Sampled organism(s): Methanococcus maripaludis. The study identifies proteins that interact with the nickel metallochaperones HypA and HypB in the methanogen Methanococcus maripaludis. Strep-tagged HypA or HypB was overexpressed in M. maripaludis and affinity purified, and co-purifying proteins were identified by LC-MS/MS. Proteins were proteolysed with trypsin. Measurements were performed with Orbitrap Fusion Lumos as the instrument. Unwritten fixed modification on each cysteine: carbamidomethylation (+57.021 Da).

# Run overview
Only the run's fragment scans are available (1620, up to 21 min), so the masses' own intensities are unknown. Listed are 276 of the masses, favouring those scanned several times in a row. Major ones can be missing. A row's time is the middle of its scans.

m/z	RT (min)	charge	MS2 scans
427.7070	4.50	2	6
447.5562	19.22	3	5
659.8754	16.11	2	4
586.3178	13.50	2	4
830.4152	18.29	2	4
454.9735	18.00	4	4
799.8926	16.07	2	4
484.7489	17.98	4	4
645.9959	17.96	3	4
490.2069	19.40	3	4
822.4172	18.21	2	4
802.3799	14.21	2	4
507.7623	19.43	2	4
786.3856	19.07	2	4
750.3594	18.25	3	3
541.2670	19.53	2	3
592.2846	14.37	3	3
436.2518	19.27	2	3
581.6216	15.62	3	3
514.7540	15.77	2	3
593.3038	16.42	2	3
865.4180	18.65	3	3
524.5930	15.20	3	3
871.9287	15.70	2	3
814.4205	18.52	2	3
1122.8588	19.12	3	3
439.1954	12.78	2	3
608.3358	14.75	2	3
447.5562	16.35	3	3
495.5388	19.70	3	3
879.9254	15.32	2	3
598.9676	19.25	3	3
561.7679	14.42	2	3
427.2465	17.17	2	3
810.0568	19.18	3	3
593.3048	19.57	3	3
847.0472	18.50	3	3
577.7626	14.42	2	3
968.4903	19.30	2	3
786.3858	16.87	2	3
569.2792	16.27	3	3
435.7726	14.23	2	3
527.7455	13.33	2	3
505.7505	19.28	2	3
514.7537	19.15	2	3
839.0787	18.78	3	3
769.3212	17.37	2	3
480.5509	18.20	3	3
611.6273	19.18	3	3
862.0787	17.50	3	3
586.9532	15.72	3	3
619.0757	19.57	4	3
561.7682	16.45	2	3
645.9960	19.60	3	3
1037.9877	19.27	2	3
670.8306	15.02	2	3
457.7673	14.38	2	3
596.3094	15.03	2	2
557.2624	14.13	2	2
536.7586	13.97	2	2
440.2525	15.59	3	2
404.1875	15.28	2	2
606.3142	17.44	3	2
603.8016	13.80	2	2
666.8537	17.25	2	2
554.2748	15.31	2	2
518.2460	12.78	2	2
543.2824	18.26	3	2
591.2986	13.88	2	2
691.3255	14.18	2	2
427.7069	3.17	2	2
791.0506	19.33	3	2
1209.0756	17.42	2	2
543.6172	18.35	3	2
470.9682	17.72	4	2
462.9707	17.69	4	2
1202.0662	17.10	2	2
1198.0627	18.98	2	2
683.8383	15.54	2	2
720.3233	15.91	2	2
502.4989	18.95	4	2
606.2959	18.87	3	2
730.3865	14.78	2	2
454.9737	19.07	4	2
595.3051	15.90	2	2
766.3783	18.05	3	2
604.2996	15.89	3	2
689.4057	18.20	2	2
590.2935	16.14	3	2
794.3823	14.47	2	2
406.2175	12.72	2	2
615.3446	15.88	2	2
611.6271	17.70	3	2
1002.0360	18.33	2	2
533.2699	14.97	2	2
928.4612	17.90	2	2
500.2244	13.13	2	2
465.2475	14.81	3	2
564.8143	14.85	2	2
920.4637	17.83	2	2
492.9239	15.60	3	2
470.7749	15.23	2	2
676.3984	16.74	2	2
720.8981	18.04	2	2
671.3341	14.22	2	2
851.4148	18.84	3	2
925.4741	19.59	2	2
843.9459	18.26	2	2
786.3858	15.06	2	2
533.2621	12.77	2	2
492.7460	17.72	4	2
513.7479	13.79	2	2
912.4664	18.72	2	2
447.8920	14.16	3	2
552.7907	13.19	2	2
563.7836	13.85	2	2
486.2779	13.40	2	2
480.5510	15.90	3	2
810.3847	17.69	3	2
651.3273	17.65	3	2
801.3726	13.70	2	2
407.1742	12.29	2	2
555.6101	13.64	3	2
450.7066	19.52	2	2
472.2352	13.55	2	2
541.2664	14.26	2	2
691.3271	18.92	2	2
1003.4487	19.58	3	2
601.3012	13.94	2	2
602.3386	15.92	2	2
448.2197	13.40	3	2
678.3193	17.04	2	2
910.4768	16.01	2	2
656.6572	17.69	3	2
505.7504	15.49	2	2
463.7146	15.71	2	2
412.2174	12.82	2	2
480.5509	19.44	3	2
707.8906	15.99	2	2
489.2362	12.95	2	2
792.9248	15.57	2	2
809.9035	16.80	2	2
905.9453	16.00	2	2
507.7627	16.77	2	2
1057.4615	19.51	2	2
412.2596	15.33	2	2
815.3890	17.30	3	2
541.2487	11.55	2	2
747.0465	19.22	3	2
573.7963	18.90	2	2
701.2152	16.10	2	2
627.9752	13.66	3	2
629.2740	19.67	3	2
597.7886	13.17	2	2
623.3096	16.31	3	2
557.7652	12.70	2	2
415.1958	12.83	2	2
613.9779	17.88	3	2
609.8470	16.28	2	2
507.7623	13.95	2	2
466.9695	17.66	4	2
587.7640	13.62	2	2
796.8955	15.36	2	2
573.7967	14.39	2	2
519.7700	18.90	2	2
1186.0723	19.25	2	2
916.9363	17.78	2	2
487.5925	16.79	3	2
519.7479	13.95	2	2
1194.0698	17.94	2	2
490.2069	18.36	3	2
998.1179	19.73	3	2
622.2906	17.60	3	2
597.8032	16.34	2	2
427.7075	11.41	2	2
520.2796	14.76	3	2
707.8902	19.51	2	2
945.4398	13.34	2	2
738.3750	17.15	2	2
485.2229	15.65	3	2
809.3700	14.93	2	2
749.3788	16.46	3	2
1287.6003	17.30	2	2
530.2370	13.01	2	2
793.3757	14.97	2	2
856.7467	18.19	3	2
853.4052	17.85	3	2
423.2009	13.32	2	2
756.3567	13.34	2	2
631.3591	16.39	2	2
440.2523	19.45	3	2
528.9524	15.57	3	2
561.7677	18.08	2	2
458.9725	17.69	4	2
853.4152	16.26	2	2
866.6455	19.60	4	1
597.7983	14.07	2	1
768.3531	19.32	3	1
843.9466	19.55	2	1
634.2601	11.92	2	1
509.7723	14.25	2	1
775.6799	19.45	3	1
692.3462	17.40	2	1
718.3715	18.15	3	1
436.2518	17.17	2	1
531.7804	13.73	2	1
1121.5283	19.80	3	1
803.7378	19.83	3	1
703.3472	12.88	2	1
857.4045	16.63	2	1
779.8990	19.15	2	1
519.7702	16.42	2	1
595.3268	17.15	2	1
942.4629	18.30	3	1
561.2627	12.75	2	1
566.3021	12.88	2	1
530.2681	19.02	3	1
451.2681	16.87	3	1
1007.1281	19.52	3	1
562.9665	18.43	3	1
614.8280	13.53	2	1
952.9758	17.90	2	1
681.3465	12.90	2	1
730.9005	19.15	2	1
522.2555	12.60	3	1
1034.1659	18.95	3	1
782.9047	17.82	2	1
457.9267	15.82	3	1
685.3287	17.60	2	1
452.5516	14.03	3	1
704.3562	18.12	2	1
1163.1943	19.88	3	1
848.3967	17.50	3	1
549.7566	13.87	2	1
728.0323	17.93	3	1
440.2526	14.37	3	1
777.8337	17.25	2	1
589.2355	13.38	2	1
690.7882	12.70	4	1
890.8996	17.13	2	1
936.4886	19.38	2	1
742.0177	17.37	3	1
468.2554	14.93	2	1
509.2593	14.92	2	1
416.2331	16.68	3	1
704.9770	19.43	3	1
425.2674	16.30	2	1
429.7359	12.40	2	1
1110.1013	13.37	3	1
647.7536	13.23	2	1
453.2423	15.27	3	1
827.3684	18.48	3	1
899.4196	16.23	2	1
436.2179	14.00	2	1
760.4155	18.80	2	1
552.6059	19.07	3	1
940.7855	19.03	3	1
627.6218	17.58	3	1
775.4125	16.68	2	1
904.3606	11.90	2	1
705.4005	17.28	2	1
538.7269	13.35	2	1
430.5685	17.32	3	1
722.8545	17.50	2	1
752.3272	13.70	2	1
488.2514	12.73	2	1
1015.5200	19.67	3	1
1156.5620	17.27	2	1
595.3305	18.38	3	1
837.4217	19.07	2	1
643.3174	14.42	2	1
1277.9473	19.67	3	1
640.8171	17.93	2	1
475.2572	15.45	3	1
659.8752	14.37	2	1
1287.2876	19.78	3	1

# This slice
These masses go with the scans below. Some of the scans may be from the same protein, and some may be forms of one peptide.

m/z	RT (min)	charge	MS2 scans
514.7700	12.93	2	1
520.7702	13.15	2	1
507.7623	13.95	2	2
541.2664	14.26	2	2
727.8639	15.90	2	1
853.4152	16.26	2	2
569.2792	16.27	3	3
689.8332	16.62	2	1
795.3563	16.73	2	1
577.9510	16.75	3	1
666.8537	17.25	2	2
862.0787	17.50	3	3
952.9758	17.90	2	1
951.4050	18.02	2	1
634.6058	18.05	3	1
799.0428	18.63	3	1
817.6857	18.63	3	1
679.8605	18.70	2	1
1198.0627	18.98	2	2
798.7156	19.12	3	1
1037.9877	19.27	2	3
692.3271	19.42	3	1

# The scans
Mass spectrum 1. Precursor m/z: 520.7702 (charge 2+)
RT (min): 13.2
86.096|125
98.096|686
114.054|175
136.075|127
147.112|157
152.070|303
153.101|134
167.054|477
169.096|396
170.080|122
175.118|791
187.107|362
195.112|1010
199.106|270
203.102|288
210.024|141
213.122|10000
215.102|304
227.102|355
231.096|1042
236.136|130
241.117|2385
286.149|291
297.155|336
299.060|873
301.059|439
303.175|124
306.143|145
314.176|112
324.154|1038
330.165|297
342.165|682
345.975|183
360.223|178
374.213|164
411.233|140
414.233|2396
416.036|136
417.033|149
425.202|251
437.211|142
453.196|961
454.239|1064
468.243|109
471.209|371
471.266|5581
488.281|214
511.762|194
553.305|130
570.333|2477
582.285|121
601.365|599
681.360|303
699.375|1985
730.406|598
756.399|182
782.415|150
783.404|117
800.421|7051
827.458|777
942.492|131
Marked peaks:
114.054  a(1)
169.096  internal PA
175.118  y(1)
203.102  internal TE-CO
213.122  a(2)
231.096  internal TE
236.136  y(4)++
241.117  b(2)
286.149  y(2)-NH3
297.155  internal PAQ
303.175  y(2)
324.154  b(3)-H2O
330.165  internal VTE
342.165  b(3)
374.213  y(3)
453.196  b(4)-H2O
454.239  y(4)-NH3
471.209  b(4)
471.266  y(4)
511.762  precursor-H2O++
553.305  y(5)-NH3
570.333  y(5)
681.360  y(6)-H2O
699.375  y(6)
782.415  y(7)-H2O
800.421  y(7)
Candidate sequences:
- (+26)-DVTEVPAQR (prob. 85%)
- none of these (prob. 15%)
Source protein: Coenzyme F420 hydrogenase subunit alpha (fruA, Q6LXG9)

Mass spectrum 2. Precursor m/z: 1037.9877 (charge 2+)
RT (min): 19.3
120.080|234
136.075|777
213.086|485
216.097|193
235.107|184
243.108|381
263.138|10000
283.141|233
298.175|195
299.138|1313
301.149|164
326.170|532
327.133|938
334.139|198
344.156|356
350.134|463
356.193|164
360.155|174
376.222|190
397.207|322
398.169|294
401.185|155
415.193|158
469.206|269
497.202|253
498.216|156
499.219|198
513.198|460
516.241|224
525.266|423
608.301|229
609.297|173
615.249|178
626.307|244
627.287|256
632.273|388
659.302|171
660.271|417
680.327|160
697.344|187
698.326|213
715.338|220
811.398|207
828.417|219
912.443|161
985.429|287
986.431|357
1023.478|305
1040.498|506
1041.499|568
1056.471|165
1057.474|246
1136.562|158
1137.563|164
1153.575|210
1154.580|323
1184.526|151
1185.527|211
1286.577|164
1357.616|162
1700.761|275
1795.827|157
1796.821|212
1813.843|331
Marked peaks:
120.080  Imm-F
136.075  Imm-Y
213.086  internal PD
216.097  internal TN
235.107  internal YA
243.108  internal NQ
263.138  y(2)
283.141  internal AQT-H2O
299.138  a(2)
301.149  internal AQT
326.170  internal PDI
327.133  b(2)
334.139  internal ADF
344.156  internal TNQ
350.134  internal YAD
356.193  internal NQI
360.155  internal DFP
376.222  y(3)
397.207  internal PDIA
398.169  b(3)
415.193  internal ATNQ
497.202  internal YADF
513.198  b(4)
525.266  internal PDIAQ
632.273  a(5)
660.271  b(5)
985.429  b(8)
986.431  b(8) isotope
1056.471  b(9)
1184.526  b(10)
1185.527  b(10) isotope
1795.827  b(16)-NH3
1796.821  b(16)-NH3 isotope
Candidate sequences:
- YYADFPDIAQTATNQIPF (prob. 99%)
Source protein: Coenzyme F420 hydrogenase subunit alpha (fruA, Q6LXG9)

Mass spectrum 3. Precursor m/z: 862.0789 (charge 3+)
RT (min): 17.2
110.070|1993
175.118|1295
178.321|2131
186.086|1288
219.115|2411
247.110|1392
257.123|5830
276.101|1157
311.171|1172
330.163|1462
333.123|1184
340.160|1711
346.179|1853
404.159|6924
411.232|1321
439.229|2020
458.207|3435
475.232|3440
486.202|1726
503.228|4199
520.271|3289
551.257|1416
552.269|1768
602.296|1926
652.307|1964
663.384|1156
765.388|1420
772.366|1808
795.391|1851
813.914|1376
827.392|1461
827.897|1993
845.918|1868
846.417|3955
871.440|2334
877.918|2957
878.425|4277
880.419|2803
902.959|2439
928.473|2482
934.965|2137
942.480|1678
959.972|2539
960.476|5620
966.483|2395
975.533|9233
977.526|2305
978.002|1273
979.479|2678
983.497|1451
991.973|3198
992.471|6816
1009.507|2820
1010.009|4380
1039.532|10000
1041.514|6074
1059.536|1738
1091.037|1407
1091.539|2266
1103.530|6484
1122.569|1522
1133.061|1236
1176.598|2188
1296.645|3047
Marked peaks:
110.070  Imm-H
175.118  y(1)
257.123  b(3)
330.163  internal DIT
333.123  internal GQM(ox)
340.160  b(4)-CH4SO
346.179  internal M(ox)VV
404.159  b(4)
439.229  b(5)-CH4SO
475.232  a(5)
486.202  b(5)-NH3
503.228  b(5)
551.257  y(5)
552.269  y(10)++
602.296  b(6)
795.391  y(7)
827.392  y(16)++
827.897  y(16)++ isotope
877.918  y(17)++
878.425  y(17)++ isotope
991.973  y(19)++
992.471  y(19)++ isotope
1041.514  y(20)++
1091.037  y(21)++
1091.539  y(21)++ isotope
1103.530  y(10)
Candidate sequences:
- AGQM(ox)VVDITGGEGIHPPNLMVGGM(diox)R (prob. 35%)
- none of these (prob. 65%)
Source protein: Coenzyme F420 hydrogenase subunit alpha (fruA, Q6LXG9), if the peptide is right

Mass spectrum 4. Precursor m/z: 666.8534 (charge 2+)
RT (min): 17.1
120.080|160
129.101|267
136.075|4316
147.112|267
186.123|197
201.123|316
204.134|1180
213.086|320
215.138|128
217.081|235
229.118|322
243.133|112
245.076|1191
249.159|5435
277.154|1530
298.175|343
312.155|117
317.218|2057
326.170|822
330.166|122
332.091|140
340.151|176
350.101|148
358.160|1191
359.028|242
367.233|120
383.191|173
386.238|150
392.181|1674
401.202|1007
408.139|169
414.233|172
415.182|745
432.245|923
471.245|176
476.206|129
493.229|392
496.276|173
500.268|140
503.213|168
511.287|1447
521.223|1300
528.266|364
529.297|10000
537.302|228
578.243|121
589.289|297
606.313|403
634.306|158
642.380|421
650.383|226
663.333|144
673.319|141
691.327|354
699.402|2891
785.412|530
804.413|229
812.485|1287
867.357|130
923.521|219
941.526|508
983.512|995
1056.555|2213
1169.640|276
Marked peaks:
129.101  y(1)-H2O
136.075  Imm-Y
147.112  y(1)
186.123  y(2)-H2O
201.123  internal LD-CO
204.134  y(2)
213.086  internal PD
215.138  internal EI-CO
217.081  internal DE-CO
229.118  internal LD
243.133  internal EI
245.076  internal DE
249.159  a(2)
277.154  b(2)
317.218  y(3)
326.170  internal IPD
340.151  internal LDE-H2O
358.160  internal LDE
383.191  internal GIPD
392.181  b(3)
414.233  y(4)-H2O
415.182  internal DEIG
432.245  y(4)
471.245  internal LDEI
493.229  a(4)
503.213  b(4)-H2O
511.287  y(5)-H2O
521.223  b(4)
529.297  y(5)
606.313  a(5)
634.306  b(5)
642.380  y(6)
663.333  a(6)
673.319  b(6)-H2O
691.327  b(6)
699.402  y(7)
804.413  b(7)
812.485  y(8)
923.521  y(9)-H2O
941.526  y(9)
1056.555  y(10)
1169.640  y(11)
Candidate sequences:
- YLDEIGIPDLGK (prob. 99%)
Source protein: Coenzyme F420 hydrogenase subunit alpha (fruA, Q6LXG9)

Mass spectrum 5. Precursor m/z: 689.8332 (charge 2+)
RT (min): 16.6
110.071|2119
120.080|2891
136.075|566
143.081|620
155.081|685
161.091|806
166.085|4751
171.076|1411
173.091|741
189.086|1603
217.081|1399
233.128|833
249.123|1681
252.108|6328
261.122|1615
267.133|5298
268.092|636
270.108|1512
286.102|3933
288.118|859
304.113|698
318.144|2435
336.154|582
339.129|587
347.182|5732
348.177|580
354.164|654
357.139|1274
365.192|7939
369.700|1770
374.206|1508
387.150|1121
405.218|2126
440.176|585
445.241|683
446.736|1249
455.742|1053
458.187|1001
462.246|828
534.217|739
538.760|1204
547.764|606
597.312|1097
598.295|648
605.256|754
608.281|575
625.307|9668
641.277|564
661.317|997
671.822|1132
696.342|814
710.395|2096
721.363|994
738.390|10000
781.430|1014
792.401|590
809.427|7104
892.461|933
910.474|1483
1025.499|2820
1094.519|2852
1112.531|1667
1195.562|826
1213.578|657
Marked peaks:
110.071  Imm-H
120.080  Imm-F
136.075  Imm-Y
155.081  internal AT-H2O
161.091  internal ST-CO
166.085  y(1)
171.076  internal ST-H2O
173.091  internal AT
189.086  internal ST
217.081  internal TD
233.128  internal PY-CO
249.123  y(2)-H2O
252.108  b(2)
261.122  internal PY
267.133  y(2)
270.108  internal ATD-H2O
286.102  internal TDS-H2O
288.118  internal ATD
304.113  internal TDS
336.154  y(3)-H2O
347.182  b(3)-H2O
354.164  y(3)
365.192  b(3)
369.700  b(6)++
374.206  internal LPY
405.218  b(7)++
445.241  internal PYIA
446.736  b(8)-H2O++
455.742  b(8)++
462.246  b(4)
547.764  b(10)-H2O++
597.312  a(5)
598.295  b(11)-H2O++
608.281  b(5)-NH3
625.307  b(5)
641.277  y(6)
661.317  internal PYIATD
710.395  a(6)
721.363  b(6)-NH3
738.390  b(6)
781.430  a(7)
792.401  b(7)-NH3
809.427  b(7)
892.461  b(8)-H2O
910.474  b(8)
1025.499  b(9)
1094.519  b(10)-H2O
1112.531  b(10)
1195.562  b(11)-H2O
1213.578  b(11)
Candidate sequences:
- HNLPYIATDSTF (prob. 99%)
Source protein: Coenzyme F420 hydrogenase subunit alpha (fruA, Q6LXG9)

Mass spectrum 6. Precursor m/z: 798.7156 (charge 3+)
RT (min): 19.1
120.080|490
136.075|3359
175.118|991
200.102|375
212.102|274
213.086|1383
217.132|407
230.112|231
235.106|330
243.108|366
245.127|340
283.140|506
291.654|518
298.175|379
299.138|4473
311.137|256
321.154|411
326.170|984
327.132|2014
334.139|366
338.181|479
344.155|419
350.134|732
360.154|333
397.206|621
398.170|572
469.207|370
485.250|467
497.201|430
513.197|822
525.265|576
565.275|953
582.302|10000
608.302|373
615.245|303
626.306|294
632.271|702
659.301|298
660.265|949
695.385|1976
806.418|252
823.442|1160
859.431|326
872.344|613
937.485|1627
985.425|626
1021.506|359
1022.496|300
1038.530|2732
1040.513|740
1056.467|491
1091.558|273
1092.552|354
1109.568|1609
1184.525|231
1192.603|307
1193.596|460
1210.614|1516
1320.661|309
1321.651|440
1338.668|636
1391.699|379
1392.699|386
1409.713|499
Compared with scan 2, the neutral mass is about 319.16 Da heavier. The peaks in common include scan 2's b(2), b(3), b(4), b(5), b(8), b(9) and b(10). Moved by the same mass: that scan's y(2) to 582.302 (y(4) here), y(3) to 695.385 (y(5) here).
Marked peaks:
120.080  Imm-F
136.075  Imm-Y
175.118  y(1)
200.102  internal AQ
212.102  internal QT-H2O
213.086  internal PD
217.132  internal FP-CO
230.112  internal QT
235.106  internal YA
243.108  internal NQ
245.127  internal FP
283.140  y(4)-NH3++
291.654  y(4)++
299.138  a(2)
311.137  internal FY
321.154  y(2)-NH3
326.170  internal PDI
327.132  b(2)
334.139  internal ADF
338.181  y(2)
344.155  internal TNQ
350.134  internal YAD
360.154  internal DFP
397.206  internal PDIA
398.170  b(3)
485.250  y(3)
497.201  internal YADF
513.197  b(4)
525.265  internal PDIAQ
565.275  y(4)-NH3
582.302  y(4)
632.271  a(5)
660.265  b(5)
695.385  y(5)
806.418  y(6)-NH3
823.442  y(6)
859.431  y(15)-NH3++
872.344  b(7)
937.485  y(7)
985.425  b(8)
1021.506  y(8)-NH3
1038.530  y(8)
1056.467  b(9)
1091.558  y(9)-H2O
1092.552  y(9)-NH3
1109.568  y(9)
1184.525  b(10)
1192.603  y(10)-H2O
1193.596  y(10)-NH3
1210.614  y(10)
1320.661  y(11)-H2O
1321.651  y(11)-NH3
1338.668  y(11)
1391.699  y(12)-H2O
1392.699  y(12)-H2O isotope
1409.713  y(12)
Candidate sequences:
- YYADFPDIAQTATNQIPFYR (prob. 99%)
Source protein: Coenzyme F420 hydrogenase subunit alpha (fruA, Q6LXG9)

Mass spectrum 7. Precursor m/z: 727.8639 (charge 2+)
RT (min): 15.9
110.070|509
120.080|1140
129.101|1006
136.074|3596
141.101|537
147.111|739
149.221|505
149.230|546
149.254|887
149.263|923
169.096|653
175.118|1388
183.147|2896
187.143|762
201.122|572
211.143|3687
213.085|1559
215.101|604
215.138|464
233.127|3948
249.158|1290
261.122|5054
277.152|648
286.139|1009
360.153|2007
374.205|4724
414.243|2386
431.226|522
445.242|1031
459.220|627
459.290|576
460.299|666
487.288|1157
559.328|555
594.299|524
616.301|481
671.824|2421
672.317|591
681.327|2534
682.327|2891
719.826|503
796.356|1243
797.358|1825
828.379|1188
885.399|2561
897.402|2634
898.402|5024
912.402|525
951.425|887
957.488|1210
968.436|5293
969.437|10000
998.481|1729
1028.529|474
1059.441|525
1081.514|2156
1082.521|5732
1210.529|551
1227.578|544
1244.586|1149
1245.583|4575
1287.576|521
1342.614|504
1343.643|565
Marked peaks:
120.080  Imm-F
136.074  Imm-Y
175.118  y(1)
183.147  a(2)
211.143  b(2)
374.205  b(3)
445.242  internal PYIA
459.290  a(4)
487.288  b(4)
594.299  y(5)
681.327  y(6)
796.356  y(7)
897.402  y(8)
968.436  y(9)
1081.514  y(10)
1244.586  y(11)
Candidate sequences:
- LPYIATDSTFGNR (prob. 99%)
Source protein: Coenzyme F420 hydrogenase subunit alpha (fruA, Q6LXG9)

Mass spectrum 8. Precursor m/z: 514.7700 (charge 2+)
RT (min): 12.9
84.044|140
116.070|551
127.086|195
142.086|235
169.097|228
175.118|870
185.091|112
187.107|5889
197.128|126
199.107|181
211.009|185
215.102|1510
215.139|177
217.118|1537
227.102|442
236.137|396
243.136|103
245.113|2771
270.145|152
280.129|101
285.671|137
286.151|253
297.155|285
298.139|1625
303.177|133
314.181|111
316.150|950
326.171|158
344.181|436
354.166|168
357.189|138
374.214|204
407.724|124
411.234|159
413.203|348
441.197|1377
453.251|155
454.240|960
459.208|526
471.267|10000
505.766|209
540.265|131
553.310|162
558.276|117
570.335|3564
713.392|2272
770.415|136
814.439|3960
Against scan 1, this peptide measures about 12.00 Da lighter. Recurring here: that scan's y(1), y(2), y(3), y(4), y(4)++ and y(5). Shifted by that mass: that scan's b(4) to 459.208.
Marked peaks:
84.044  Imm-Q-NH3
169.097  internal PA
175.118  y(1)
187.107  a(2)
197.128  internal VP
215.102  b(2)
215.139  internal E(me)V-CO
217.118  internal TE(me)-CO
227.102  internal TE(me)-H2O
236.137  y(4)++
243.136  internal E(me)V
245.113  internal TE(me)
285.671  y(5)++
286.151  y(2)-NH3
297.155  internal PAQ
298.139  b(3)-H2O
303.177  y(2)
316.150  b(3)
326.171  internal VTE(me)-H2O
344.181  internal VTE(me)
357.189  y(3)-NH3
374.214  y(3)
407.724  y(7)++
441.197  b(4)-H2O
454.240  y(4)-NH3
459.208  b(4)
471.267  y(4)
505.766  precursor-H2O++
540.265  b(5)-H2O
553.310  y(5)-NH3
558.276  b(5)
570.335  y(5)
713.392  y(6)
814.439  y(7)
Candidate sequences:
- DVTE(me)VPAQR (prob. 90%)
Source protein: Coenzyme F420 hydrogenase subunit alpha (fruA, Q6LXG9)

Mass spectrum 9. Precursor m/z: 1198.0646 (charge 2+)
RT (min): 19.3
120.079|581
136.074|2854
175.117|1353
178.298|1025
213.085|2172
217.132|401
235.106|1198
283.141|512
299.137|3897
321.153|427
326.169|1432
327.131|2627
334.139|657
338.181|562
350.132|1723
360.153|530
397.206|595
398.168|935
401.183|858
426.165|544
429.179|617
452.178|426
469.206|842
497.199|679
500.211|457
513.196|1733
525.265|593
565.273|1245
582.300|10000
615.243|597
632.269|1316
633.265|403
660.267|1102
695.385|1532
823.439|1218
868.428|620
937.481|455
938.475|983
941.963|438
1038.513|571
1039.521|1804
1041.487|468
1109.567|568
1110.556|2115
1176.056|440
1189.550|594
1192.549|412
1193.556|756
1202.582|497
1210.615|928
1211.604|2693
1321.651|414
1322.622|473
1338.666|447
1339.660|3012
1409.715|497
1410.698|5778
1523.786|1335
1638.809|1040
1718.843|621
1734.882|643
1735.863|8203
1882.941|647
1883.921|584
Against scan 6, the neutral mass is about 0.99 Da heavier. Recurring here: scan 6's b(3), b(4), b(5), y(1), y(2), y(4), y(5) and y(6). Shifted by that mass: that scan's y(7) to 938.475, y(8) to 1039.521, y(9) to 1110.556, y(10) to 1211.604, y(11) to 1339.660.
Marked peaks:
120.079  Imm-F
136.074  Imm-Y
175.117  y(1)
213.085  internal PD
235.106  internal YA
299.137  a(2)
321.153  y(2)-NH3
326.169  internal PDI
327.131  b(2)
334.139  internal ADF
338.181  y(2)
350.132  internal YAD
360.153  internal DFP
397.206  internal PDIA
398.168  b(3)
497.199  internal YADF
513.196  b(4)
525.265  internal PDIAQ
565.273  y(4)-NH3
582.300  y(4)
632.269  a(5)
660.267  b(5)
695.385  y(5)
823.439  y(6)
868.428  y(15)++
938.475  y(7)
941.963  y(16)++
1039.521  y(8)
1110.556  y(9)
1189.550  precursor-NH3++
1211.604  y(10)
1321.651  y(11)-H2O
1322.622  y(11)-NH3
1339.660  y(11)
1410.698  y(12)
1523.786  y(13)
1638.809  y(14)
1718.843  y(15)-NH3
1735.863  y(15)
1882.941  y(16)
Candidate sequences:
- YYADFPDIAQTATN(deam)QIPFYR (prob. 95%)
Source protein: Coenzyme F420 hydrogenase subunit alpha (fruA, Q6LXG9)

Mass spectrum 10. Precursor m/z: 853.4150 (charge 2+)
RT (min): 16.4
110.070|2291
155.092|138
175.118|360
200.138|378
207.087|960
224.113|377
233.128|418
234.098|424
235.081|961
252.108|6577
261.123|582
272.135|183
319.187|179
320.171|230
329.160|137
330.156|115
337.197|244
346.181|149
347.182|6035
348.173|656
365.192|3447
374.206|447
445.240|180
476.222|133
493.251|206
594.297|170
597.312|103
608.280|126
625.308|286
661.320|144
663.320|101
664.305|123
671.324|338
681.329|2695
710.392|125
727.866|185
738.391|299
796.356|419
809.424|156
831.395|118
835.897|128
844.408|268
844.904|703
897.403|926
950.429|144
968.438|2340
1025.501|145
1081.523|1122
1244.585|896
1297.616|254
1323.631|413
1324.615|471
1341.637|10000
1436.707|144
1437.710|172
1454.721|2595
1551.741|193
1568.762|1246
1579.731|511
Compared with scan 7, this peptide measures about 251.10 Da heavier. Recurring here: scan 7's y(1), y(5), y(6), y(7), y(8), y(9), y(10) and y(11). Moved by the same mass: that scan's b(3) to 625.308 (b(5) here), b(4) to 738.391 (b(6) here).
Marked peaks:
110.070  Imm-H
175.118  y(1)
224.113  a(2)
233.128  internal PY-CO
234.098  b(2)-H2O
235.081  b(2)-NH3
252.108  b(2)
261.123  internal PY
272.135  y(2)-NH3
337.197  a(3)
346.181  y(3)
347.182  b(3)-H2O
365.192  b(3)
374.206  internal LPY
445.240  internal PYIA
476.222  y(4)-NH3
493.251  y(4)
594.297  y(5)
597.312  a(5)
608.280  b(5)-NH3
625.308  b(5)
661.320  internal PYIATD
663.320  y(6)-H2O
664.305  y(6)-NH3
671.324  y(12)++
681.329  y(6)
710.392  a(6)
727.866  y(13)++
738.391  b(6)
796.356  y(7)
809.424  b(7)
844.408  precursor-H2O++
844.904  precursor-NH3++
897.403  y(8)
950.429  y(9)-H2O
968.438  y(9)
1025.501  b(9)
1081.523  y(10)
1244.585  y(11)
1323.631  y(12)-H2O
1324.615  y(12)-NH3
1341.637  y(12)
1436.707  y(13)-H2O
1437.710  y(13)-H2O isotope
1454.721  y(13)
1551.741  y(14)-NH3
1568.762  y(14)
Candidate sequences:
- HNLPYIATDSTFGNR (prob. 99%)
Source protein: Coenzyme F420 hydrogenase subunit alpha (fruA, Q6LXG9)

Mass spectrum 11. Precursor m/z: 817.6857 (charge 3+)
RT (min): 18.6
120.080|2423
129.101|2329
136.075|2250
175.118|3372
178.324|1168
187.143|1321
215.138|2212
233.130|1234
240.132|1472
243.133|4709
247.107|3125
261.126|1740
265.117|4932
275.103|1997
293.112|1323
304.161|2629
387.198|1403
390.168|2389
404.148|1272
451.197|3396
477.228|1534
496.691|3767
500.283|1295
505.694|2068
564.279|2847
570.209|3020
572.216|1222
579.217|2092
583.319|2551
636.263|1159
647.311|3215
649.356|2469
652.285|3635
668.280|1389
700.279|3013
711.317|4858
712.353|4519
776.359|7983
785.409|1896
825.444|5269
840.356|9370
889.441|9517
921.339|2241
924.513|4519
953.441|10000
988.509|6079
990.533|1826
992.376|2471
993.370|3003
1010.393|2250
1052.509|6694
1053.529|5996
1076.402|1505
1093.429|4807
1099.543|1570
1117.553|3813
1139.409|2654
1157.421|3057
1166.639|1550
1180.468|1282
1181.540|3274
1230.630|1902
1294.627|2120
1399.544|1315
Marked peaks:
136.075  Imm-Y
175.118  y(1)
215.138  internal LE-CO
233.130  internal M(ox)L-CO
243.133  internal LE
261.126  internal M(ox)L
265.117  a(2)
275.103  b(2)-H2O
293.112  b(2)
304.161  y(2)
390.168  internal M(ox)LE
404.148  b(3)-H2O
477.228  y(7)++
496.691  b(8)-H2O++
505.694  b(8)++
570.209  b(9)-H2O++
579.217  b(9)++
700.279  b(11)++
711.317  y(5)
840.356  y(6)
921.339  b(7)-H2O
953.441  y(7)
992.376  b(8)-H2O
993.370  b(8)-NH3
1010.393  b(8)
1052.509  y(8)
1093.429  b(9)-CH4SO
1139.409  b(9)-H2O
1157.421  b(9)
1181.540  y(9)
1294.627  y(10)
1399.544  b(11)
Candidate sequences:
- EYEKDCNAM(ox)LEVLEMLM(diox)ER (prob. 55%)
- EYEKDCNAM(ox)LEVLEM(diox)LMER (prob. 35%)
The fragments leave the site open.
Source protein: Coenzyme F420 hydrogenase subunit alpha (fruA, Q6LXG9)

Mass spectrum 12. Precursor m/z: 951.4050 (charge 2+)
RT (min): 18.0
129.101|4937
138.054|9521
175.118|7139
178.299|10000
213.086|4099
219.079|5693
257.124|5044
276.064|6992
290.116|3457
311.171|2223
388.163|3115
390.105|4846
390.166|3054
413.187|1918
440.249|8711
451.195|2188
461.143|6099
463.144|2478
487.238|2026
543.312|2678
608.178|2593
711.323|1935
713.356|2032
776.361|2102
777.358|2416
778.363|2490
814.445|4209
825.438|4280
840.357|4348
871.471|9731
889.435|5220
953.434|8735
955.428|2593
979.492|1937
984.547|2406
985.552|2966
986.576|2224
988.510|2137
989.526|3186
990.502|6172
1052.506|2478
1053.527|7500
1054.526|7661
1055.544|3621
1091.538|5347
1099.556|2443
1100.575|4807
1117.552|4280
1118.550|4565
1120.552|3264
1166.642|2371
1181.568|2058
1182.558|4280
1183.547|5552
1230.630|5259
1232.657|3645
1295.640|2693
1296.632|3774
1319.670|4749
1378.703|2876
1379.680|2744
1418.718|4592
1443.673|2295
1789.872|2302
Marked peaks:
175.118  y(1)
276.064  b(2)
390.105  b(3)
461.143  b(4)
608.178  b(5)
840.357  y(6)
953.434  y(7)
1052.506  y(8)
Candidate sequences:
- DCNAM(ox)LEVLEMLM(diox)ER (prob. 45%)
- DCNAM(ox)LEVLEM(diox)LMER (prob. 45%)
The fragments leave the site open.
Source protein: Coenzyme F420 hydrogenase subunit alpha (fruA, Q6LXG9)

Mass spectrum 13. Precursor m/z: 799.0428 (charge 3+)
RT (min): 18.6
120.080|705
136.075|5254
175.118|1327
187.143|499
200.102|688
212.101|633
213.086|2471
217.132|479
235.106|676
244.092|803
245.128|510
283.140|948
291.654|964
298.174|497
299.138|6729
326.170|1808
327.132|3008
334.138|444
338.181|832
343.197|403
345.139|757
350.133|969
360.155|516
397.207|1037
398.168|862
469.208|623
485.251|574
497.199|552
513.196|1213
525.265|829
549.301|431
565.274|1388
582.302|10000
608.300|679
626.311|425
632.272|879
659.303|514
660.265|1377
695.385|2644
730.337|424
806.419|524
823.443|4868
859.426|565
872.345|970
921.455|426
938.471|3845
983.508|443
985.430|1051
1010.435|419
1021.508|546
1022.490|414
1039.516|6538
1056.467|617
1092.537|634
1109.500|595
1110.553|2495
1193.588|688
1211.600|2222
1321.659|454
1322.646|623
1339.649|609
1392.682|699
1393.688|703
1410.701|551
Same neutral mass as scan 9, at another charge. Shared peaks include scan 9's y(5), y(6), y(7), y(8), y(9), y(10), y(11) and y(12).
Marked peaks:
120.080  Imm-F
136.075  Imm-Y
175.118  y(1)
200.102  internal AQ
213.086  internal PD
217.132  internal FP-CO
235.106  internal YA
244.092  internal N(deam)Q
245.128  internal FP
283.140  y(4)-NH3++
291.654  y(4)++
299.138  a(2)
326.170  internal PDI
327.132  b(2)
334.138  internal ADF
338.181  y(2)
345.139  internal TN(deam)Q
350.133  internal YAD
360.155  internal DFP
397.207  internal PDIA
398.168  b(3)
485.251  y(3)
497.199  internal YADF
513.196  b(4)
525.265  internal PDIAQ
565.274  y(4)-NH3
582.302  y(4)
626.311  internal PDIAQT
632.272  a(5)
660.265  b(5)
695.385  y(5)
806.419  y(6)-NH3
823.443  y(6)
859.426  y(15)-H2O++
872.345  b(7)
938.471  y(7)
985.430  b(8)
1021.508  y(8)-H2O
1022.490  y(8)-NH3
1039.516  y(8)
1056.467  b(9)
1092.537  y(9)-H2O
1110.553  y(9)
1193.588  y(10)-H2O
1211.600  y(10)
1321.659  y(11)-H2O
1339.649  y(11)
1392.682  y(12)-H2O
1393.688  y(12)-H2O isotope
1410.701  y(12)
Candidate sequences:
- YYADFPDIAQTATN(deam)QIPFYR (prob. 95%)
Source protein: Coenzyme F420 hydrogenase subunit alpha (fruA, Q6LXG9)

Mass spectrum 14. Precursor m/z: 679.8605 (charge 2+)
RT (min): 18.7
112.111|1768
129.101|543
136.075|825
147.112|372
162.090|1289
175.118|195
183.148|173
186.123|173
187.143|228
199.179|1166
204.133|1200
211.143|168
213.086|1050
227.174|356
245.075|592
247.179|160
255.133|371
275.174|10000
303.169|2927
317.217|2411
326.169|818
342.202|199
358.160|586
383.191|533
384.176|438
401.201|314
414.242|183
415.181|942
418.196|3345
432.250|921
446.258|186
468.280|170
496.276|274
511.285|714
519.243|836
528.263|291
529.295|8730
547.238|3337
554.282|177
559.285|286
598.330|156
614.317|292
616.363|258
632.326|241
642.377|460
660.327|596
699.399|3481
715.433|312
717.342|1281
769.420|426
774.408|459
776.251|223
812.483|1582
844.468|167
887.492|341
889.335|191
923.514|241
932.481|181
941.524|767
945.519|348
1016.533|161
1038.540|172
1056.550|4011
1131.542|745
Relative to scan 4, the neutral mass is about 26.01 Da heavier. Recurring here: scan 4's y(2), y(3), y(5), y(6), y(7), y(8), y(9) and y(10). Moved by the same mass: that scan's b(2) to 303.169, b(3) to 418.196, b(4) to 547.238, b(5) to 660.327, b(6) to 717.342.
Marked peaks:
129.101  y(1)-H2O
136.075  Imm-Y
147.112  y(1)
162.090  a(1)
183.148  internal IP-CO
186.123  y(2)-H2O
204.133  y(2)
211.143  internal IP
213.086  internal PD
245.075  internal DE
275.174  a(2)
303.169  b(2)
317.217  y(3)
326.169  internal IPD
358.160  internal LDE
383.191  internal GIPD
415.181  internal DEIG
418.196  b(3)
511.285  y(5)-H2O
519.243  a(4)
529.295  y(5)
547.238  b(4)
632.326  a(5)
642.377  y(6)
660.327  b(5)
699.399  y(7)
717.342  b(6)
812.483  y(8)
923.514  y(9)-H2O
941.524  y(9)
1038.540  y(10)-H2O
1056.550  y(10)
Candidate sequences:
- (+26)-YLDEIGIPDLGK (prob. 80%)
- none of these (prob. 20%)
Source protein: Coenzyme F420 hydrogenase subunit alpha (fruA, Q6LXG9), if the peptide is right

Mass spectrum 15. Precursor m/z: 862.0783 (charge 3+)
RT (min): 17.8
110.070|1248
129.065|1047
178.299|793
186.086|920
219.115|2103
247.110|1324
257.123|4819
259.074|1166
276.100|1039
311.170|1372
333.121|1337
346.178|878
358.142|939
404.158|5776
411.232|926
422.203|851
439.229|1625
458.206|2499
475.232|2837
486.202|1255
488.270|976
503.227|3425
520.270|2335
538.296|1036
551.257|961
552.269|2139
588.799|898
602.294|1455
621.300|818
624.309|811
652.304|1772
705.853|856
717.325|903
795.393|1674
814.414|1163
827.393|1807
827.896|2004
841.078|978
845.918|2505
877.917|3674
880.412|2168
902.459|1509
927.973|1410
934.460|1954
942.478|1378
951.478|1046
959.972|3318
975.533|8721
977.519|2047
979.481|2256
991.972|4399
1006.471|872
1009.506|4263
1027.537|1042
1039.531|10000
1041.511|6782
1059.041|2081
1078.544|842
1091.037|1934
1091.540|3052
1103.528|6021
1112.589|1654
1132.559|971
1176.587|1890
Marked peaks:
110.070  Imm-H
129.065  b(2)
257.123  b(3)
333.121  internal GQM(ox)
346.178  internal M(ox)VV
404.158  b(4)
439.229  b(5)-CH4SO
475.232  a(5)
486.202  b(5)-NH3
503.227  b(5)
538.296  b(6)-CH4SO
551.257  y(5)
552.269  y(10)++
602.294  b(6)
705.853  y(13)++
717.325  b(7)
827.393  y(16)++
827.896  y(16)++ isotope
877.917  y(17)++
934.460  y(18)++
991.972  y(19)++
1006.471  y(9)
1041.511  y(20)++
1091.037  y(21)++
1091.540  y(21)++ isotope
1103.528  y(10)
Candidate sequences:
- AGQM(ox)VVDITGGEGIHPPNLMVGGM(diox)R (prob. 75%)
- AGQM(ox)VVDITGGEGIHPPNLM(diox)VGGMR (prob. 5%)
- none of these (prob. 20%)
The fragments leave the site open.
Source protein: Coenzyme F420 hydrogenase subunit alpha (fruA, Q6LXG9)

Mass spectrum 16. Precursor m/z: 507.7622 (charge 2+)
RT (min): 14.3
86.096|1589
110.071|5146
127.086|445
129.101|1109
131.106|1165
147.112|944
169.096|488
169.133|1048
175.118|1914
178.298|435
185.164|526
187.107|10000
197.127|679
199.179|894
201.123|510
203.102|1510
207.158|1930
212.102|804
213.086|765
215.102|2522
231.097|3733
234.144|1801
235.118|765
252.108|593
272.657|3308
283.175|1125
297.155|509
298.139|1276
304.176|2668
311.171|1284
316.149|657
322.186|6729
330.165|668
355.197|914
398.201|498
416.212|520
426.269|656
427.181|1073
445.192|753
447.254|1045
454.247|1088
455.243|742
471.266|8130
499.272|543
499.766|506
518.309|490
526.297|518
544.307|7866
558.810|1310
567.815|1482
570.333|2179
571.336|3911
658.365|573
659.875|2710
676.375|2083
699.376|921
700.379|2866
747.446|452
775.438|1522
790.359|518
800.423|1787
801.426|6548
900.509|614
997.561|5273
Against scan 8, this peptide measures about 14.02 Da lighter. Shared peaks include that scan's b(2), b(3), y(1), y(4) and y(5). Shifted by that mass: scan 8's b(4) to 445.192, y(6) to 699.376, y(7) to 800.423.
Marked peaks:
175.118  y(1)
187.107  a(2)
215.102  b(2)
297.155  internal PAQ
298.139  b(3)-H2O
316.149  b(3)
330.165  internal VTE
427.181  b(4)-H2O
445.192  b(4)
471.266  y(4)
570.333  y(5)
699.376  y(6)
800.423  y(7)
Candidate sequences:
- DVTEVPAQR (prob. 99%)
Source protein: Coenzyme F420 hydrogenase subunit alpha (fruA, Q6LXG9)

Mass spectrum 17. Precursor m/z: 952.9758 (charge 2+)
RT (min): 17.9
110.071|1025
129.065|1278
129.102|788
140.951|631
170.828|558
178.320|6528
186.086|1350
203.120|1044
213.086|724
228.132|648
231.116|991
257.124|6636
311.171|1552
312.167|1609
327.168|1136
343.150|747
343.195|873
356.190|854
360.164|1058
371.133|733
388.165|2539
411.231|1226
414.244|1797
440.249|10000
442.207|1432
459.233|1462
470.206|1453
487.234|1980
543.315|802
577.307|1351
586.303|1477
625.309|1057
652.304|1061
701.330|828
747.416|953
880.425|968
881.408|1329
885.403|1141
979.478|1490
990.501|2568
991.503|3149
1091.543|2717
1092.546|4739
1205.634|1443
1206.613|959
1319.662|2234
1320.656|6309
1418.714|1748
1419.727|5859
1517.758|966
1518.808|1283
Marked peaks:
110.071  Imm-H
129.065  b(2)
186.086  internal GQ
203.120  internal MV-CO
228.132  y(2)-H2O
231.116  internal MV
257.124  b(3)
343.195  y(3)
371.133  b(4)-NH3
388.165  b(4)
440.249  y(4)
470.206  b(5)-NH3
487.234  b(5)
577.307  y(5)
586.303  b(6)
701.330  b(7)
747.416  y(7)
880.425  y(17)-NH3++
990.501  y(10)
991.503  y(10) isotope
1091.543  y(11)
1319.662  y(13)
1418.714  y(14)
Candidate sequences:
- AGQMVVDITGGEGIHPPNL (prob. 99%)
Source protein: Coenzyme F420 hydrogenase subunit alpha (fruA, Q6LXG9)

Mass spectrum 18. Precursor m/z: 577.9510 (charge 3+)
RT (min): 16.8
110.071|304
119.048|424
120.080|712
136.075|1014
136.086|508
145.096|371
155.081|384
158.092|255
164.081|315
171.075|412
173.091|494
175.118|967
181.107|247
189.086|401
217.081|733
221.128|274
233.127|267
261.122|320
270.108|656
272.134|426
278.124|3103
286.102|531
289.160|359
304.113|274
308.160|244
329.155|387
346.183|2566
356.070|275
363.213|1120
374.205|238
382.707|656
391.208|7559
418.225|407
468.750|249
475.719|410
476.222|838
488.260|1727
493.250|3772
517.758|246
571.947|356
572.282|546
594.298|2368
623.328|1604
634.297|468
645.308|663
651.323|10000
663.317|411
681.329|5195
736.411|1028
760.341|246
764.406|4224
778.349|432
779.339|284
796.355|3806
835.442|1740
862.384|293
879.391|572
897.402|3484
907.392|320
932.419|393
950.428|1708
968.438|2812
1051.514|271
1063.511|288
Relative to scan 10, this peptide measures about 26.02 Da heavier. Shared peaks include that scan's y(1), y(3), y(4), y(5), y(6), y(7), y(8) and y(9). Shifted by that mass: that scan's b(2) to 278.124, b(3) to 391.208, b(5) to 651.323, b(6) to 764.406, b(7) to 835.442.
Marked peaks:
110.071  Imm-H
120.080  Imm-F
136.075  Imm-Y
136.086  a(1)
145.096  internal AT-CO
155.081  internal AT-H2O
158.092  y(1)-NH3
164.081  b(1)
171.075  internal ST-H2O
173.091  internal AT
175.118  y(1)
189.086  internal ST
217.081  internal TD
233.127  internal PY-CO
261.122  internal PY
272.134  y(2)-NH3
278.124  b(2)
286.102  internal TDS-H2O
289.160  y(2)
304.113  internal TDS
329.155  y(3)-NH3
346.183  y(3)
363.213  a(3)
374.205  internal LPY
382.707  b(6)++
391.208  b(3)
418.225  b(7)++
468.750  b(8)++
475.719  y(9)-H2O++
476.222  y(4)-NH3
488.260  b(4)
493.250  y(4)
571.947  precursor-H2O+++
572.282  precursor-H2O+++ isotope
594.298  y(5)
623.328  a(5)
634.297  b(5)-NH3
651.323  b(5)
663.317  y(6)-H2O
681.329  y(6)
736.411  a(6)
764.406  b(6)
778.349  y(7)-H2O
796.355  y(7)
835.442  b(7)
879.391  y(8)-H2O
897.402  y(8)
950.428  y(9)-H2O
968.438  y(9)
1051.514  b(9)
1063.511  y(10)-H2O
Candidate sequences:
- (+26)-HNLPYIATDSTFGNR (prob. 90%)
Source protein: Coenzyme F420 hydrogenase subunit alpha (fruA, Q6LXG9)

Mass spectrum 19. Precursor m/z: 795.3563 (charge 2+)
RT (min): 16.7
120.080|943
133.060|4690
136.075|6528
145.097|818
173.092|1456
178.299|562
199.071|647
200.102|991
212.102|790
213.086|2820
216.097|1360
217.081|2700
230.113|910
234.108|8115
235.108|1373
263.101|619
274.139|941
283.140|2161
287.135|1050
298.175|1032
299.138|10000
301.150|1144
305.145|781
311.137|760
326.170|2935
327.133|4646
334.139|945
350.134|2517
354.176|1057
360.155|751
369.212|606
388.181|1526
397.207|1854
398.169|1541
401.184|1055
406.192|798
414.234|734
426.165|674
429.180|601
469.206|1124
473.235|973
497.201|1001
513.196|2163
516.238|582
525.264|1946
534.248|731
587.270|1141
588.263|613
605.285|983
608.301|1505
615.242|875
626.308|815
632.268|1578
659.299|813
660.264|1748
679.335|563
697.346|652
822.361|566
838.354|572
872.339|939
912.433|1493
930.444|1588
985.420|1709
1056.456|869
Compared with scan 2, the neutral mass is about 485.26 Da lighter. Shared peaks include that scan's b(2), b(3), b(4), b(5), b(8) and b(9).
Marked peaks:
120.080  Imm-F
133.060  y(1)
136.075  Imm-Y
145.097  internal TA-CO
173.092  internal TA
200.102  internal AQ
212.102  internal QT-H2O
213.086  internal PD
216.097  y(2)-H2O
217.081  y(2)-NH3
230.113  internal QT
234.108  y(2)
235.108  internal YA
263.101  internal DF
274.139  internal TAT
283.140  internal AQT-H2O
287.135  y(3)-H2O
299.138  a(2)
301.150  internal AQT
305.145  y(3)
326.170  internal PDI
327.133  b(2)
334.139  internal ADF
350.134  internal YAD
360.155  internal DFP
388.181  y(4)-H2O
397.207  internal PDIA
398.169  b(3)
406.192  y(4)
414.234  internal IAQT
473.235  internal FPDI
497.201  internal YADF
513.196  b(4)
516.238  y(5)-H2O
525.264  internal PDIAQ
534.248  y(5)
587.270  y(6)-H2O
588.263  y(6)-NH3
605.285  y(6)
626.308  internal PDIAQT
632.268  a(5)
660.264  b(5)
872.339  b(7)
912.433  y(9)-H2O
930.444  y(9)
985.420  b(8)
1056.456  b(9)
Candidate sequences:
- YYADFPDIAQTATN (prob. 99%)
Source protein: Coenzyme F420 hydrogenase subunit alpha (fruA, Q6LXG9)

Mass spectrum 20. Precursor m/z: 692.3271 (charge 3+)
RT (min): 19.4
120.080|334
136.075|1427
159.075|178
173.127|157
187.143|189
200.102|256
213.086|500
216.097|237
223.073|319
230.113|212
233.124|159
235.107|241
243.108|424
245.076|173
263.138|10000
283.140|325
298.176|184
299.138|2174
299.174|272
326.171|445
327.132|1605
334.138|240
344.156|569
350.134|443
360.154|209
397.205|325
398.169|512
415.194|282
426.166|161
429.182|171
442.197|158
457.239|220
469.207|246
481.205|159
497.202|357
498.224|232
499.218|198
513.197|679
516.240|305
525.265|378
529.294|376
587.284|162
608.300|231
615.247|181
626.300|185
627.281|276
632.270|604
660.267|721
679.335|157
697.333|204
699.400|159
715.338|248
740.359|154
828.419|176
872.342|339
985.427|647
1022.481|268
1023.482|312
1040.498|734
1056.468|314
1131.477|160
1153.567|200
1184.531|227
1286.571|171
Same neutral mass as scan 2, at another charge and at about the same time. Shared peaks include that scan's b(2), b(3), b(4), b(5), b(8), b(9), b(10) and y(2).
Marked peaks:
120.080  Imm-F
136.075  Imm-Y
200.102  internal AQ
213.086  internal PD
216.097  internal TN
230.113  internal QT
235.107  internal YA
243.108  internal NQ
263.138  y(2)
299.138  a(2)
326.171  internal PDI
327.132  b(2)
334.138  internal ADF
344.156  internal TNQ
350.134  internal YAD
360.154  internal DFP
397.205  internal PDIA
398.169  b(3)
415.194  internal ATNQ
457.239  internal TNQI
497.202  internal YADF
513.197  b(4)
525.265  internal PDIAQ
632.270  a(5)
660.267  b(5)
872.342  b(7)
985.427  b(8)
1056.468  b(9)
1184.531  b(10)
Candidate sequences:
- YYADFPDIAQTATNQIPF (prob. 99%)
Source protein: Coenzyme F420 hydrogenase subunit alpha (fruA, Q6LXG9)

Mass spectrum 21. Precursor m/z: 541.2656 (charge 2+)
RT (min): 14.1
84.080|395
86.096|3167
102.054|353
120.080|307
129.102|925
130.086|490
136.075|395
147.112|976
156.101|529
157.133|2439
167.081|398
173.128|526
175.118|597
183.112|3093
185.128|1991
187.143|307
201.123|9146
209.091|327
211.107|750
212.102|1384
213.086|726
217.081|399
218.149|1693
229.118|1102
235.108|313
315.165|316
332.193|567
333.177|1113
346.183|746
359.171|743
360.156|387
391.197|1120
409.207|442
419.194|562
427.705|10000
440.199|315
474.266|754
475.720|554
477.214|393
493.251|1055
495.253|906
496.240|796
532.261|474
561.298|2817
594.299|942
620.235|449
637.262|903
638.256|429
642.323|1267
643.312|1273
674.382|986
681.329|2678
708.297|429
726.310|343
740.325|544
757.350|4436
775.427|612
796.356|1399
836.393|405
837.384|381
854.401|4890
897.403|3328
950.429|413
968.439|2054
Compared with scan 7, this peptide measures about 373.20 Da lighter. Shared peaks include scan 7's y(1), y(5), y(6), y(7), y(8) and y(9).
Marked peaks:
86.096  Imm-L/I
120.080  Imm-F
157.133  a(2)
175.118  y(1)
185.128  b(2)
346.183  y(3)
440.199  y(8)-H2O++
475.720  y(9)-H2O++
493.251  y(4)
532.261  precursor-H2O++
594.299  y(5)
681.329  y(6)
796.356  y(7)
897.403  y(8)
950.429  y(9)-H2O
968.439  y(9)
Candidate sequences:
- IATDSTFGNR (prob. 99%)
Source protein: Coenzyme F420 hydrogenase subunit alpha (fruA, Q6LXG9)

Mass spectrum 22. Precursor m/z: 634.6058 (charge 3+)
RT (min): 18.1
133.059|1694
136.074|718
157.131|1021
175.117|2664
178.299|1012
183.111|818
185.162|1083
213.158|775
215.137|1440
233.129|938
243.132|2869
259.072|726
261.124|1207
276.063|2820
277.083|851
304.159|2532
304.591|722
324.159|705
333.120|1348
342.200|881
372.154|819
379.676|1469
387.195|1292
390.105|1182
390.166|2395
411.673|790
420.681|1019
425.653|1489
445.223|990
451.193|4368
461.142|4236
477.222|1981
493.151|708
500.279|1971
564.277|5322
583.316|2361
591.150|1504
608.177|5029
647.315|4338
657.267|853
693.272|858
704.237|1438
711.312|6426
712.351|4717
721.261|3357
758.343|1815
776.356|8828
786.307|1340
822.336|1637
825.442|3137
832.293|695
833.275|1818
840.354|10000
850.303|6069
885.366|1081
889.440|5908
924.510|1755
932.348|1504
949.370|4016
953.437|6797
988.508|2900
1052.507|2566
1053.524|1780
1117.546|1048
Marked peaks:
175.117  y(1)
185.162  internal VL-CO
213.158  internal VL
215.137  internal LE-CO
233.129  internal M(ox)L-CO
243.132  internal LE
261.124  internal M(ox)L
276.063  b(2)
304.159  y(2)
333.120  internal NAM(ox)
342.200  internal LEV
372.154  internal M(ox)LE-H2O
390.105  b(3)
390.166  internal M(ox)LE
411.673  y(6)-H2O++
420.681  y(6)++
461.142  b(4)
477.222  y(7)++
493.151  internal CNAM(ox)
591.150  b(5)-NH3
608.177  b(5)
704.237  b(6)-NH3
711.312  y(5)
721.261  b(6)
786.307  b(7)-CH4SO
822.336  y(6)-H2O
832.293  b(7)-H2O
833.275  b(7)-NH3
840.354  y(6)
850.303  b(7)
885.366  b(8)-CH4SO
932.348  b(8)-NH3
949.370  b(8)
953.437  y(7)
1052.507  y(8)
Candidate sequences:
- DCNAM(ox)LEVLEM(diox)LMER (prob. 45%)
- DCNAM(ox)LEVLEMLM(diox)ER (prob. 40%)
The fragments leave the site open.
Source protein: Coenzyme F420 hydrogenase subunit alpha (fruA, Q6LXG9)

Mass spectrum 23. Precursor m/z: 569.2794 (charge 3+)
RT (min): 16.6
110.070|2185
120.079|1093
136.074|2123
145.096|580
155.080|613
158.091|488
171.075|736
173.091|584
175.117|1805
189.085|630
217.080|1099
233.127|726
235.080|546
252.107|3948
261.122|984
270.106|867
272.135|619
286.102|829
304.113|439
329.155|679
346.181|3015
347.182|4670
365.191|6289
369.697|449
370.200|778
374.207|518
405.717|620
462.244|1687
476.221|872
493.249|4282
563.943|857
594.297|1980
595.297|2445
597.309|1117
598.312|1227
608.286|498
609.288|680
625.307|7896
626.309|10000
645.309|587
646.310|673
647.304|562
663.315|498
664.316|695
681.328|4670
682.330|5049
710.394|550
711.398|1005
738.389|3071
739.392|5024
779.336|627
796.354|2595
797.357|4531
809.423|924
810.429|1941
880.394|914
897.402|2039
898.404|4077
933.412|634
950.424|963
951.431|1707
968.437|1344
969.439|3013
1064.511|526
Same neutral mass as scan 10, at another charge and at about the same time. The peaks in common include scan 10's y(1), y(3), y(4), y(5), y(6), y(7), y(8) and y(9).
Marked peaks:
110.070  Imm-H
120.079  Imm-F
136.074  Imm-Y
145.096  internal AT-CO
155.080  internal AT-H2O
158.091  y(1)-NH3
171.075  internal ST-H2O
173.091  internal AT
175.117  y(1)
189.085  internal ST
217.080  internal TD
233.127  internal PY-CO
235.080  b(2)-NH3
252.107  b(2)
261.122  internal PY
272.135  y(2)-NH3
286.102  internal TDS-H2O
304.113  internal TDS
329.155  y(3)-NH3
346.181  y(3)
347.182  b(3)-H2O
365.191  b(3)
369.697  b(6)++
374.207  internal LPY
462.244  b(4)
476.221  y(4)-NH3
493.249  y(4)
594.297  y(5)
597.309  a(5)
625.307  b(5)
663.315  y(6)-H2O
681.328  y(6)
710.394  a(6)
738.389  b(6)
796.354  y(7)
809.423  b(7)
897.402  y(8)
950.424  y(9)-H2O
968.437  y(9)
Candidate sequences:
- HNLPYIATDSTFGNR (prob. 99%)
Source protein: Coenzyme F420 hydrogenase subunit alpha (fruA, Q6LXG9)

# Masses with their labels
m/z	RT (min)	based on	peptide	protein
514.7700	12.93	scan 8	DVTE(me)VPAQR	fruA
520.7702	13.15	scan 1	(+26)-DVTEVPAQR	fruA
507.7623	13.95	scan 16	DVTEVPAQR	fruA
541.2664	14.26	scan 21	IATDSTFGNR	fruA
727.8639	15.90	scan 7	LPYIATDSTFGNR	fruA
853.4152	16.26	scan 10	HNLPYIATDSTFGNR	fruA
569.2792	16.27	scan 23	HNLPYIATDSTFGNR	fruA
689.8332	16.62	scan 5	HNLPYIATDSTF	fruA
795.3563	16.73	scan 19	YYADFPDIAQTATN	fruA
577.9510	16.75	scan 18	(+26)-HNLPYIATDSTFGNR	fruA
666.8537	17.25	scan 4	YLDEIGIPDLGK	fruA
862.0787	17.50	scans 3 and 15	AGQM(ox)VVDITGGEGIHPPNLMVGGM(diox)R (site uncertain)	fruA
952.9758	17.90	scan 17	AGQMVVDITGGEGIHPPNL	fruA
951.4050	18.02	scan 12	DCNAM(ox)LEVLEMLM(diox)ER (site uncertain)	fruA
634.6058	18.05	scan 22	DCNAM(ox)LEVLEM(diox)LMER (site uncertain)	fruA
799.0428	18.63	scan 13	YYADFPDIAQTATN(deam)QIPFYR	fruA
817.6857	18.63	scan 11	EYEKDCNAM(ox)LEVLEMLM(diox)ER (site uncertain)	fruA
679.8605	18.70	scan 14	(+26)-YLDEIGIPDLGK (uncertain)	fruA, if the peptide is right
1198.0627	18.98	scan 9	YYADFPDIAQTATN(deam)QIPFYR	fruA
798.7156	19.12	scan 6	YYADFPDIAQTATNQIPFYR	fruA
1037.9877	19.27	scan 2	YYADFPDIAQTATNQIPF	fruA
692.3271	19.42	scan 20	YYADFPDIAQTATNQIPF	fruA

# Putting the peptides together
- Scans 1, 2, 4, 5, 6, 7, 8, 9, 10, 11, 12, 13, 15, 16, 17, 18, 19, 20, 21, 22 and 23: 13 peptides of Coenzyme F420 hydrogenase subunit alpha (fruA, Q6LXG9). These scans cover residues 140-164, 181-226 and 233-261 of its 414 residues. Scans 3 and 14 may belong here too.